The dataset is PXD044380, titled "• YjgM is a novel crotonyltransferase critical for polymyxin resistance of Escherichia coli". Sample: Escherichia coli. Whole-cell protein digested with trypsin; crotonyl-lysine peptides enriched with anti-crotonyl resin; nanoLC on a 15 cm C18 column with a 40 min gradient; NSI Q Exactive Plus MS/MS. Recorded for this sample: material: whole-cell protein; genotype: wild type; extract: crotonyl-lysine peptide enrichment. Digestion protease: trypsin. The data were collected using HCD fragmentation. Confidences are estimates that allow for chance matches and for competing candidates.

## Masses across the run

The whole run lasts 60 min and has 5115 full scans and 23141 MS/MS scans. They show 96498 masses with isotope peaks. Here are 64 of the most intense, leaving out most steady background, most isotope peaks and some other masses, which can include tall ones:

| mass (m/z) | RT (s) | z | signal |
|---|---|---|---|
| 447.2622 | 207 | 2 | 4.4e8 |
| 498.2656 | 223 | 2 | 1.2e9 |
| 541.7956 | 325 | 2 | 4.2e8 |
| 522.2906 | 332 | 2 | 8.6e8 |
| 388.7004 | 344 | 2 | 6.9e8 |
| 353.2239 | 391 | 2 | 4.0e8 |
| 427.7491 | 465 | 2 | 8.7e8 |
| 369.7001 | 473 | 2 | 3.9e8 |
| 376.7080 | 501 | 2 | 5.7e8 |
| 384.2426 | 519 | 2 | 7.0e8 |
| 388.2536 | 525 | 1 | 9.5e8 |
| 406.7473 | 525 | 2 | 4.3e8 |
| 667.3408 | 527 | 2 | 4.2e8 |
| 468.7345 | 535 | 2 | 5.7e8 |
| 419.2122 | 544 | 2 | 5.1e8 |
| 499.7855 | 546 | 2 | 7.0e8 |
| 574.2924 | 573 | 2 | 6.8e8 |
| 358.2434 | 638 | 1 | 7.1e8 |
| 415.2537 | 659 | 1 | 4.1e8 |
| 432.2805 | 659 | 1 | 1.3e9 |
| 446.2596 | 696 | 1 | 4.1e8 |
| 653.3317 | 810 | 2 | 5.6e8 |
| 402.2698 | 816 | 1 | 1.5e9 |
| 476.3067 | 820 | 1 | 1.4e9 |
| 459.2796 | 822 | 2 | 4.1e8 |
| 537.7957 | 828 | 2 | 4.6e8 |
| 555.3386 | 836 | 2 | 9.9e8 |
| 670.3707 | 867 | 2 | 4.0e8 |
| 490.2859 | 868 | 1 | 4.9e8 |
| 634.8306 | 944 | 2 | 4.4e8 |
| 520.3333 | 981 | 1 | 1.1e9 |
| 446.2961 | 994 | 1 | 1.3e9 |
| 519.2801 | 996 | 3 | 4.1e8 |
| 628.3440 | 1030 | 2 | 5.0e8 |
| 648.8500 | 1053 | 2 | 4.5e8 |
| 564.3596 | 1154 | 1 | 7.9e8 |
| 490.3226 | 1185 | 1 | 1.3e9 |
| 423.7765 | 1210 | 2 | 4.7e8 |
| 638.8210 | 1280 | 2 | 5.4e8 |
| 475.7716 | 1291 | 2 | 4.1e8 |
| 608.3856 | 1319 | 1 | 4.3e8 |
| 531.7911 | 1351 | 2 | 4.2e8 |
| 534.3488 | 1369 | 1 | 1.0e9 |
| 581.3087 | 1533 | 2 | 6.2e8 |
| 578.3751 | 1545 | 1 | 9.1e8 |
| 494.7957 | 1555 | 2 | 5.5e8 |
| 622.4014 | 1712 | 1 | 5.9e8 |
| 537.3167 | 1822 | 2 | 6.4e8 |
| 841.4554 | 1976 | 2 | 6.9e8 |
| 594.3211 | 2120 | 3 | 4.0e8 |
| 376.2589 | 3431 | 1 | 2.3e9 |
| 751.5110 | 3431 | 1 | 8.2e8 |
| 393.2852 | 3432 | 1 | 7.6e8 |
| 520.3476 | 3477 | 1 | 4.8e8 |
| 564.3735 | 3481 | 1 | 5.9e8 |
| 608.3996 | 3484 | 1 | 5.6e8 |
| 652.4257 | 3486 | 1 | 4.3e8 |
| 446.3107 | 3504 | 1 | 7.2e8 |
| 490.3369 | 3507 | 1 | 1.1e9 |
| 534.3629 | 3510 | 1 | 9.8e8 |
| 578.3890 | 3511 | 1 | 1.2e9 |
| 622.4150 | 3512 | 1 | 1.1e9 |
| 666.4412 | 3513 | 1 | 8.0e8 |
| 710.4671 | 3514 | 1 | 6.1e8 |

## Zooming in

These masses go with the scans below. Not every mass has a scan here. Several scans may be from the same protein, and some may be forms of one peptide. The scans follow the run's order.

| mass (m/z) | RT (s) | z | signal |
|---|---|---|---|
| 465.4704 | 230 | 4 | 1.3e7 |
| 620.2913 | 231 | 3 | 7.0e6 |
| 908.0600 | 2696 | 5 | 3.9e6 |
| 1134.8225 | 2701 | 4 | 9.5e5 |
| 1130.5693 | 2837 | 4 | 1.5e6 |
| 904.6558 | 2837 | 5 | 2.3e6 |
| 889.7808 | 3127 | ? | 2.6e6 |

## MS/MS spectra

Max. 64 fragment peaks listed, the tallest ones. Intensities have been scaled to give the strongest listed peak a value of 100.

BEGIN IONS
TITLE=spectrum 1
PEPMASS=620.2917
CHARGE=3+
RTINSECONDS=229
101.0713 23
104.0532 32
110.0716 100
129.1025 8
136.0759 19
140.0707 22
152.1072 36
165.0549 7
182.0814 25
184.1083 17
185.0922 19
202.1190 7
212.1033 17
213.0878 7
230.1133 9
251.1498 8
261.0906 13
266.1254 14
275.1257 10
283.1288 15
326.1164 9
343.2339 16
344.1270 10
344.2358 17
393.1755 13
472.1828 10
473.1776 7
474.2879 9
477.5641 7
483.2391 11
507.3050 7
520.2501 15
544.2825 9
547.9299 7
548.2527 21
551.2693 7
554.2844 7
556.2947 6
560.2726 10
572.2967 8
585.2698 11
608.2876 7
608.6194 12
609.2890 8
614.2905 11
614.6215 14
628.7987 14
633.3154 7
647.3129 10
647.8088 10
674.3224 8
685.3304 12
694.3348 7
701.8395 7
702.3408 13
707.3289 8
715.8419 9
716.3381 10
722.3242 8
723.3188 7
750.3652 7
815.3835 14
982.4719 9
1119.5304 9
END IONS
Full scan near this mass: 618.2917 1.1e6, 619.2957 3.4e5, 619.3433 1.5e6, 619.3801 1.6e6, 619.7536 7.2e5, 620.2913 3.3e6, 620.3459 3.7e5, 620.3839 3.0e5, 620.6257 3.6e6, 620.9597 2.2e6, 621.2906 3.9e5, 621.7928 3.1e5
Match: QTMEIHHTK[Crotonyl]HHQTY 90%
Source protein: Superoxide dismutase [Mn] (sodA, P66828)
Assignments: {"y1": 182.0814, "y2": 283.1288, "y4": 548.2527, "y7": 982.4719, "y8": 1119.5304, "y8++": 560.2726, "y9++": 628.7987, "y12++": 815.3835, "b2": 230.1133, "y3-H2O": 393.1755, "y8-H2O++": 551.2693, "b2-H2O": 212.1033, "b2-NH3": 213.0878, "b3-NH3": 344.1270, "b4-H2O": 472.1828, "b5-H2O": 585.2698, "b6-H2O": 722.3242, "b6-NH3": 723.3188, "b10-H2O++": 647.3129, "b10-NH3++": 647.8088, "b11-H2O++": 715.8419, "b11-NH3++": 716.3381, "a1": 101.0713, "a2": 202.1190, "p-H2O+++": 614.2905, "p-NH3+++": 614.6215, "int IH": 251.1498, "int ME": 261.0906, "int HQ": 266.1254, "int HH": 275.1257, "int HHTK[Crotonyl]": 572.2967, "imm(M)": 104.0532, "imm(H)": 110.0716, "imm(Y)": 136.0759}

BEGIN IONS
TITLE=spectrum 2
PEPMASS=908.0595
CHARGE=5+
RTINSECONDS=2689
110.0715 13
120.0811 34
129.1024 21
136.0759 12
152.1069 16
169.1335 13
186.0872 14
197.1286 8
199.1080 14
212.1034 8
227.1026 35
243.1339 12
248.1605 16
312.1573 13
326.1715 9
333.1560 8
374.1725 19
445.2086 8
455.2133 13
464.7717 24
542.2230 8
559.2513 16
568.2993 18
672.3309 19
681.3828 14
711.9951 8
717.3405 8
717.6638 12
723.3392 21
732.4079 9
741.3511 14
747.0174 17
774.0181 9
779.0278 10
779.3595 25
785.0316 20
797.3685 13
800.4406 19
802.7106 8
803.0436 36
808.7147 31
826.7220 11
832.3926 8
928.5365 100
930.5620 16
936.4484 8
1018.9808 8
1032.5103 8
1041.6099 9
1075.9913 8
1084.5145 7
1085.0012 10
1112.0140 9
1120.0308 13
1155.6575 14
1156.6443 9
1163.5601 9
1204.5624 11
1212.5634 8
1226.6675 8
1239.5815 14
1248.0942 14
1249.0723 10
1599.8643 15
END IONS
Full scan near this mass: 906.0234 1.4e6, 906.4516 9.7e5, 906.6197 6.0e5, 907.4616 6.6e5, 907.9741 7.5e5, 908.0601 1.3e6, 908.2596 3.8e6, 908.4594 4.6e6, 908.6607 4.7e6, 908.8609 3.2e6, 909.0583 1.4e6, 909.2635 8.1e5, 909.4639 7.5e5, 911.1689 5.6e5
Match: QTMEIHHTK[Crotonyl]HHQTYVNNANAALESLPEFANLPVEELITK 90%
Source protein: Superoxide dismutase [Mn] (sodA, P66828)
Assignments: {"y2": 248.1605, "y6": 732.4079, "y8": 928.5365, "y8++": 464.7717, "y9": 1041.6099, "y10": 1155.6575, "y14": 1599.8643, "y14++": 800.4406, "b17++": 1084.5145, "b17+++": 723.3392, "b18++": 1120.0308, "b18+++": 747.0174, "b19+++": 785.0316, "b20++": 1212.5634, "b20+++": 808.7147, "b21++": 1248.0942, "b21+++": 832.3926, "y1-H2O": 129.1024, "b2-H2O": 212.1034, "b16-NH3++": 1018.9808, "b17-NH3++": 1075.9913, "b21-NH3++": 1239.5815, "a3": 333.1560, "int PV-CO": 169.1335, "int NA": 186.0872, "int PV": 197.1286, "int PE-CO": 199.1080, "int PE": 227.1026, "int EI": 243.1339, "int PVE": 326.1715, "int MEI": 374.1725, "int PEFA": 445.2086, "int PVEE": 455.2133, "int PEFAN": 559.2513, "int PVEEL": 568.2993, "int PEFANL": 672.3309, "int PVEELI": 681.3828, "imm(H)": 110.0715, "imm(F)": 120.0811, "imm(Y)": 136.0759}

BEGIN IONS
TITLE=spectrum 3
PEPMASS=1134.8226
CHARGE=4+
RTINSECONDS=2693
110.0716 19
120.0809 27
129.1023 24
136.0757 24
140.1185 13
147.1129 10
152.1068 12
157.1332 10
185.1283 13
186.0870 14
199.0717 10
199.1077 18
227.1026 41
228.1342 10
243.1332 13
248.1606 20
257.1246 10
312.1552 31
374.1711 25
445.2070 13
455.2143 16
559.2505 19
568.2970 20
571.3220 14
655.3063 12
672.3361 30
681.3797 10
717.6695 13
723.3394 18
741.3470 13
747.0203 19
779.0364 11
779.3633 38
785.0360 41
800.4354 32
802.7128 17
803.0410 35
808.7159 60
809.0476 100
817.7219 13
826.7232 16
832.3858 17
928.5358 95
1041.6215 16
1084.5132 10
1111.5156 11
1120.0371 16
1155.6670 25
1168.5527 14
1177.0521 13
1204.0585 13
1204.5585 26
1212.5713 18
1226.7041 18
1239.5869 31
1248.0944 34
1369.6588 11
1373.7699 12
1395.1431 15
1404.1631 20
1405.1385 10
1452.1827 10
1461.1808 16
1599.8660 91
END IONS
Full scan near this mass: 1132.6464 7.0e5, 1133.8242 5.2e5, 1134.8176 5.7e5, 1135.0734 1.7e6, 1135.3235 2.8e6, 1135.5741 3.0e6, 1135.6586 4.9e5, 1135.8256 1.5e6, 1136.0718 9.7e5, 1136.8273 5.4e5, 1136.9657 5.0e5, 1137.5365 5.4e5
The same neutral mass as scan 2, in a different charge state and at about the same time. Shared peaks include that scan's b21++, b21+++, y2, y8, y9, y10, y14 and y14++.
Match: QTMEIHHTK[Crotonyl]HHQTYVNNANAALESLPEFANLPVEELITK 90%
Source protein: Superoxide dismutase [Mn] (sodA, P66828)
Assignments: {"y1": 147.1129, "y2": 248.1606, "y8": 928.5358, "y9": 1041.6215, "y10": 1155.6670, "y11": 1226.7041, "y12": 1373.7699, "y14": 1599.8660, "y14++": 800.4354, "b17++": 1084.5132, "b17+++": 723.3394, "b18++": 1120.0371, "b18+++": 747.0203, "b19++": 1177.0521, "b19+++": 785.0360, "b20++": 1212.5713, "b20+++": 808.7159, "b21++": 1248.0944, "b21+++": 832.3858, "y1-H2O": 129.1023, "b18-NH3++": 1111.5156, "b20-NH3++": 1204.0585, "b21-NH3++": 1239.5869, "b24-NH3++": 1404.1631, "int AL-CO": 157.1332, "int AL": 185.1283, "int NA": 186.0870, "int PE-CO": 199.1077, "int PE": 227.1026, "int NL": 228.1342, "int EI": 243.1332, "int ANA": 257.1246, "int PEF": 374.1711, "int PEFA": 445.2070, "int PVEE": 455.2143, "int PEFAN": 559.2505, "int PVEEL": 568.2970, "int PEFANL": 672.3361, "int PVEELI": 681.3797, "imm(H)": 110.0716, "imm(F)": 120.0809, "imm(Y)": 136.0757, "b20+++ 13C": 809.0476, "b20-NH3++ 13C": 1204.5585}

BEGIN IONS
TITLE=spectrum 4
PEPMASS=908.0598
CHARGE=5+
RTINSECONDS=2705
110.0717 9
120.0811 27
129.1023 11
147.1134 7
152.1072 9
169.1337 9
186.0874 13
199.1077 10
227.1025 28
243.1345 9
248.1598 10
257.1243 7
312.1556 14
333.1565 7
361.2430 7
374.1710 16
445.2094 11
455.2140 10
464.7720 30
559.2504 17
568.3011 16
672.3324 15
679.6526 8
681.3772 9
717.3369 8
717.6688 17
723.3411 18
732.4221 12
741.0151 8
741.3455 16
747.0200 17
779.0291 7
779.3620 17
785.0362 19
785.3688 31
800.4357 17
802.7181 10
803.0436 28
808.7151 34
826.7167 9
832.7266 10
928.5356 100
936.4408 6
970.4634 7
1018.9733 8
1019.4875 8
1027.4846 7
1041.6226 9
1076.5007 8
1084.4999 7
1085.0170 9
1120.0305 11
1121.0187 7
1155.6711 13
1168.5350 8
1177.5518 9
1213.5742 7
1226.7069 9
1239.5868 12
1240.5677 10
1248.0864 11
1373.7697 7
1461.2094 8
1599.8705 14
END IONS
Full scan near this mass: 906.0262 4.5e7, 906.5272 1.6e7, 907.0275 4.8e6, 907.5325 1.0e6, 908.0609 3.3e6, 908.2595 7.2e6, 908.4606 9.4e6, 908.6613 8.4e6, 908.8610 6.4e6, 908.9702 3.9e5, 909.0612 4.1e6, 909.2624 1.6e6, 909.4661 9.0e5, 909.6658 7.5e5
Same neutral mass as scan 3, at another charge and at about the same time. Recurring here: scan 3's y2, y8, y9, y10, y11, y12, y14 and y14++.
Match: QTMEIHHTK[Crotonyl]HHQTYVNNANAALESLPEFANLPVEELITK 90%
Source protein: Superoxide dismutase [Mn] (sodA, P66828)
Assignments: {"y1": 147.1134, "y2": 248.1598, "y3": 361.2430, "y6": 732.4221, "y8": 928.5356, "y8++": 464.7720, "y9": 1041.6226, "y10": 1155.6711, "y11": 1226.7069, "y12": 1373.7697, "y14": 1599.8705, "y14++": 800.4357, "b15++": 970.4634, "b16++": 1027.4846, "b17++": 1084.4999, "b17+++": 723.3411, "b18++": 1120.0305, "b18+++": 747.0200, "b19+++": 785.0362, "b20+++": 808.7151, "b21++": 1248.0864, "y1-H2O": 129.1023, "b16-NH3++": 1018.9733, "b19-NH3++": 1168.5350, "b21-NH3++": 1239.5868, "a3": 333.1565, "int NA": 186.0874, "int PE-CO": 199.1077, "int PE": 227.1025, "int EI": 243.1345, "int ANA": 257.1243, "int PEF": 374.1710, "int PEFA": 445.2094, "int PVEE": 455.2140, "int PEFAN": 559.2504, "int PVEEL": 568.3011, "int PEFANL": 672.3324, "imm(H)": 110.0717, "imm(F)": 120.0811, "b19+++ 13C": 785.3688}

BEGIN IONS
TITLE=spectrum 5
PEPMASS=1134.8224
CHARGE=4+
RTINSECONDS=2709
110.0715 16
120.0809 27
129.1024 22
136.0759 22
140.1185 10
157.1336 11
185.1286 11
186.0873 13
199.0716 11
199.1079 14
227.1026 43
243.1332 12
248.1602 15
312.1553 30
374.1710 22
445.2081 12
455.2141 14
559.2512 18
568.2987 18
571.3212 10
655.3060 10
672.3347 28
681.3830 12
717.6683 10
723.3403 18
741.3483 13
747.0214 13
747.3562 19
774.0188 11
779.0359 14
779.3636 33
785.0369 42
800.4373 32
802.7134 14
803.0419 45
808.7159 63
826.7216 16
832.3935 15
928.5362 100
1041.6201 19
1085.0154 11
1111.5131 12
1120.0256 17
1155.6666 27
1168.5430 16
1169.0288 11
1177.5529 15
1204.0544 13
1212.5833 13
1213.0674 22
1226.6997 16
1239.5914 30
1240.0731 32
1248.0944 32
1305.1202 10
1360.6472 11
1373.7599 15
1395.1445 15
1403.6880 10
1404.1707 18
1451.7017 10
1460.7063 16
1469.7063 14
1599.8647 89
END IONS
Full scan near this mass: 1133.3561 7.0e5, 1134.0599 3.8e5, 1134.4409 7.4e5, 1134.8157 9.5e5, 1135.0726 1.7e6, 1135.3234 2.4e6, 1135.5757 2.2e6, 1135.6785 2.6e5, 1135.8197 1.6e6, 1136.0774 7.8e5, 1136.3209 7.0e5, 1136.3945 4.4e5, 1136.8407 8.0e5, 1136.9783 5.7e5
Same neutral mass as scan 2, at another charge and at about the same time. The peaks in common include that scan's b21++, b21+++, y2, y8, y9, y10, y14 and y14++.
Match: QTMEIHHTK[Crotonyl]HHQTYVNNANAALESLPEFANLPVEELITK 90%
Source protein: Superoxide dismutase [Mn] (sodA, P66828)
Assignments: {"y2": 248.1602, "y8": 928.5362, "y9": 1041.6201, "y10": 1155.6666, "y11": 1226.6997, "y12": 1373.7599, "y14": 1599.8647, "y14++": 800.4373, "b17+++": 723.3403, "b18++": 1120.0256, "b18+++": 747.0214, "b19+++": 785.0369, "b20+++": 808.7159, "b21++": 1248.0944, "b21+++": 832.3935, "y1-H2O": 129.1024, "b18-NH3++": 1111.5131, "b19-NH3++": 1168.5430, "b20-NH3++": 1204.0544, "b23-NH3++": 1360.6472, "b25-NH3++": 1460.7063, "int AL-CO": 157.1336, "int AL": 185.1286, "int NA": 186.0873, "int PE-CO": 199.1079, "int PE": 227.1026, "int EI": 243.1332, "int PEF": 374.1710, "int PEFA": 445.2081, "int PVEE": 455.2141, "int PEFAN": 559.2512, "int PVEEL": 568.2987, "int PEFANL": 672.3347, "int PVEELI": 681.3830, "imm(H)": 110.0715, "imm(F)": 120.0809, "imm(Y)": 136.0759, "b18+++ 13C": 747.3562}

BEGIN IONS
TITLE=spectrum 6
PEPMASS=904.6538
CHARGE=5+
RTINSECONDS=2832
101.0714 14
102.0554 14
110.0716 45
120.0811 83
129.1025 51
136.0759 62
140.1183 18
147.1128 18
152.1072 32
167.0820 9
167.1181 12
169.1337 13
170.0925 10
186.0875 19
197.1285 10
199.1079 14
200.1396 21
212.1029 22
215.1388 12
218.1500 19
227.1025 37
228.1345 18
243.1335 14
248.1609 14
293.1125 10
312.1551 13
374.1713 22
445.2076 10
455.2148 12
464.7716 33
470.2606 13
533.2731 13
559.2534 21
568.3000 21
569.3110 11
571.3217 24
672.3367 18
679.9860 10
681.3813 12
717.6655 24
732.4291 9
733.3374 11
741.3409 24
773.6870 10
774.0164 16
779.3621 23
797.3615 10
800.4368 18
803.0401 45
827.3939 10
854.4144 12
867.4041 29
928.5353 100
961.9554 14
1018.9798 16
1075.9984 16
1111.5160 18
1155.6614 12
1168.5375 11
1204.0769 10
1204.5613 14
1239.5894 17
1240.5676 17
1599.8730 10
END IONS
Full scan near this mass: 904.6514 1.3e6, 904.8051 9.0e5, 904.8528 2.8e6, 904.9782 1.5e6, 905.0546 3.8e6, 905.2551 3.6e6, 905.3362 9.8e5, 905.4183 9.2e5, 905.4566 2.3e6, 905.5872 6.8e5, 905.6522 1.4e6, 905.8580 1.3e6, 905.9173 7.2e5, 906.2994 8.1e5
Relative to scan 5, the neutral mass is about 17.03 Da lighter. Shared peaks include scan 5's y2, y8, y10, y14 and y14++. Shifted by that mass, divided by the ion's charge: that scan's b17+++ to 717.6655, b18++ to 1111.5160, b18+++ to 741.3409, b19+++ to 779.3621, b20+++ to 803.0401.
Match: [Gln->pyro-Glu]-QTMEIHHTK[Crotonyl]HHQTYVNNANAALESLPEFANLPVEELITK 90%
Source protein: Superoxide dismutase [Mn] (sodA, P66828)
Assignments: {"y1": 147.1128, "y2": 248.1609, "y8": 928.5353, "y8++": 464.7716, "y10": 1155.6614, "y14": 1599.8730, "y14++": 800.4368, "b15++": 961.9554, "b16++": 1018.9798, "b17++": 1075.9984, "b17+++": 717.6655, "b18++": 1111.5160, "b18+++": 741.3409, "b19++": 1168.5375, "b19+++": 779.3621, "b20+++": 803.0401, "y1-H2O": 129.1025, "int PV-CO": 169.1337, "int NA": 186.0875, "int PV": 197.1285, "int PE-CO": 199.1079, "int NL-CO": 200.1396, "int IT": 215.1388, "int PE": 227.1025, "int NL": 228.1345, "int EI": 243.1335, "int PEF": 374.1713, "int PEFA": 445.2076, "int PVEE": 455.2148, "int PEFAN": 559.2534, "int PVEEL": 568.3000, "int PEFANL": 672.3367, "int PVEELI": 681.3813, "imm(Q)": 101.0714, "imm(E)": 102.0554, "imm(H)": 110.0716, "imm(F)": 120.0811, "imm(Y)": 136.0759}

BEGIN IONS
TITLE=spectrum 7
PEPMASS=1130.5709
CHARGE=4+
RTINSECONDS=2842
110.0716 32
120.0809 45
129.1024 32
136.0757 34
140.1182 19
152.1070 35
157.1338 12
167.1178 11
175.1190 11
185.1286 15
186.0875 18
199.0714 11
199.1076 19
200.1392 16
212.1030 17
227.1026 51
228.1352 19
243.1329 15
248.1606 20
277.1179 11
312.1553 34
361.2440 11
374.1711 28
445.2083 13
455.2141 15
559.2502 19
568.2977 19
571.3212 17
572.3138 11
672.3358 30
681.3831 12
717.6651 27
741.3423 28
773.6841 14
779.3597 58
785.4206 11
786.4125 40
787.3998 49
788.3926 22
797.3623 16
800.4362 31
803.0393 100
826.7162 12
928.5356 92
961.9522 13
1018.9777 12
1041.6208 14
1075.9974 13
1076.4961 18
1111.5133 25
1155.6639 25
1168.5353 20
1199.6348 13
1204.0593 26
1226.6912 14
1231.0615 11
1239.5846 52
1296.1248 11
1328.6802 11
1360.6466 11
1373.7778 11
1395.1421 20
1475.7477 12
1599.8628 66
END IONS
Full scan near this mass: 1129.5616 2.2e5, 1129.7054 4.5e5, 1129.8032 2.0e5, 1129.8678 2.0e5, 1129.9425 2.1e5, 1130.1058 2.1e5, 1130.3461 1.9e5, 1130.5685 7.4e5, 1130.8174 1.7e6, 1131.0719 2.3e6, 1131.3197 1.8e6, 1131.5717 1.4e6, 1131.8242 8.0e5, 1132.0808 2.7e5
The same neutral mass as scan 6, in a different charge state and at about the same time. Recurring here: that scan's b19++, b19+++, b20+++, y2, y8, y10, y14 and y14++.
Match: [Gln->pyro-Glu]-QTMEIHHTK[Crotonyl]HHQTYVNNANAALESLPEFANLPVEELITK 90%
Source protein: Superoxide dismutase [Mn] (sodA, P66828)
Assignments: {"y2": 248.1606, "y3": 361.2440, "y8": 928.5356, "y9": 1041.6208, "y10": 1155.6639, "y11": 1226.6912, "y12": 1373.7778, "y14": 1599.8628, "y14++": 800.4362, "b15++": 961.9522, "b16++": 1018.9777, "b17++": 1075.9974, "b17+++": 717.6651, "b18++": 1111.5133, "b18+++": 741.3423, "b19++": 1168.5353, "b19+++": 779.3597, "b20++": 1204.0593, "b20+++": 803.0393, "b21++": 1239.5846, "b21+++": 826.7162, "b22++": 1296.1248, "b23++": 1360.6466, "y1-H2O": 129.1024, "b21-NH3++": 1231.0615, "b24-H2O++": 1395.1421, "int AL-CO": 157.1338, "int AL": 185.1286, "int NA": 186.0875, "int PE-CO": 199.1076, "int NL-CO": 200.1392, "int PE": 227.1026, "int NL": 228.1352, "int EI": 243.1329, "int EF": 277.1179, "int PEF": 374.1711, "int PEFA": 445.2083, "int PVEE": 455.2141, "int PEFAN": 559.2502, "int PVEEL": 568.2977, "int PEFANL": 672.3358, "int PVEELI": 681.3831, "imm(H)": 110.0716, "imm(F)": 120.0809, "imm(Y)": 136.0757, "b17++ 13C": 1076.4961}

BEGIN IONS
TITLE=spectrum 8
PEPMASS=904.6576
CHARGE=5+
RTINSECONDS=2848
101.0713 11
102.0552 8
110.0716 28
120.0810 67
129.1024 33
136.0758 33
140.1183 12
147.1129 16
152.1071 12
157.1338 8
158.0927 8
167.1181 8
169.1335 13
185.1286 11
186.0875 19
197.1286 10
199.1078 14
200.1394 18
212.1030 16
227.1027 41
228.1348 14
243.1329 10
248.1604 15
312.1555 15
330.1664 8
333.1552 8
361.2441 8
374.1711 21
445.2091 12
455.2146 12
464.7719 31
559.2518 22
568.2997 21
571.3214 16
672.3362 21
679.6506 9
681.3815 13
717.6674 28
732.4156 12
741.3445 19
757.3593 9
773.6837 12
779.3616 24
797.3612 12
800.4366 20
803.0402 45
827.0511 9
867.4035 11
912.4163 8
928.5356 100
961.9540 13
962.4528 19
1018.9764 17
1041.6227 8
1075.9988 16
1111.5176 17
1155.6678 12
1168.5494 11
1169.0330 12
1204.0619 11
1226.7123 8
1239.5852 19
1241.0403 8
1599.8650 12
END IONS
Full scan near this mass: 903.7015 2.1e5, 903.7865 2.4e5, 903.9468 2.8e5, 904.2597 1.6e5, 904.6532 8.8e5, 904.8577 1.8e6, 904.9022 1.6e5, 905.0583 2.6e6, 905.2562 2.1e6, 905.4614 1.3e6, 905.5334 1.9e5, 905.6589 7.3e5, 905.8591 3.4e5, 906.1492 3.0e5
Same neutral mass as scan 7, at another charge and at about the same time. Shared peaks include scan 7's y2, y3, y8, y9, y10, y11, y14 and y14++.
Match: [Gln->pyro-Glu]-QTMEIHHTK[Crotonyl]HHQTYVNNANAALESLPEFANLPVEELITK 90%
Source protein: Superoxide dismutase [Mn] (sodA, P66828)
Assignments: {"y1": 147.1129, "y2": 248.1604, "y3": 361.2441, "y6": 732.4156, "y8": 928.5356, "y8++": 464.7719, "y9": 1041.6227, "y10": 1155.6678, "y11": 1226.7123, "y14": 1599.8650, "y14++": 800.4366, "b14++": 912.4163, "b15++": 961.9540, "b16++": 1018.9764, "b16+++": 679.6506, "b17++": 1075.9988, "b17+++": 717.6674, "b18++": 1111.5176, "b18+++": 741.3445, "b19++": 1168.5494, "b19+++": 779.3616, "b20++": 1204.0619, "b20+++": 803.0402, "b21++": 1239.5852, "y1-H2O": 129.1024, "int AL-CO": 157.1338, "int NA-CO": 158.0927, "int PV-CO": 169.1335, "int AL": 185.1286, "int NA": 186.0875, "int PV": 197.1286, "int PE-CO": 199.1078, "int NL-CO": 200.1394, "int PE": 227.1027, "int NL": 228.1348, "int EI": 243.1329, "int LES-H2O": 312.1555, "int LES": 330.1664, "int FAN": 333.1552, "int PEF": 374.1711, "int PEFA": 445.2091, "int PVEE": 455.2146, "int PEFAN": 559.2518, "int PVEEL": 568.2997, "int PEFANL": 672.3362, "int PVEELI": 681.3815, "imm(Q)": 101.0713, "imm(E)": 102.0552, "imm(H)": 110.0716, "imm(F)": 120.0810, "imm(Y)": 136.0758, "b15++ 13C": 962.4528}

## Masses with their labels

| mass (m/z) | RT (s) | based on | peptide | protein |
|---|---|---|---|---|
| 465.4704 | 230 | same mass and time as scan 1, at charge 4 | QTMEIHHTK[Crotonyl]HHQTY | sodA |
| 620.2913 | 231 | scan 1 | QTMEIHHTK[Crotonyl]HHQTY | sodA |
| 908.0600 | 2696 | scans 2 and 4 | QTMEIHHTK[Crotonyl]HHQTYVNNANAALESLPEFANLPVEELITK | sodA |
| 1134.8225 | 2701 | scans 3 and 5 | QTMEIHHTK[Crotonyl]HHQTYVNNANAALESLPEFANLPVEELITK | sodA |
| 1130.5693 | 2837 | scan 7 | [Gln->pyro-Glu]-QTMEIHHTK[Crotonyl]HHQTYVNNANAALESLPEFANLPVEELITK | sodA |
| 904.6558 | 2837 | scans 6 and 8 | [Gln->pyro-Glu]-QTMEIHHTK[Crotonyl]HHQTYVNNANAALESLPEFANLPVEELITK | sodA |
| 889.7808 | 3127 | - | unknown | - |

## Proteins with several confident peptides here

- Scans 1, 2, 3, 4, 5, 6, 7 and 8: 2 peptides of Superoxide dismutase [Mn] (sodA, P66828). These scans cover residues 22-60 of its 206 residues.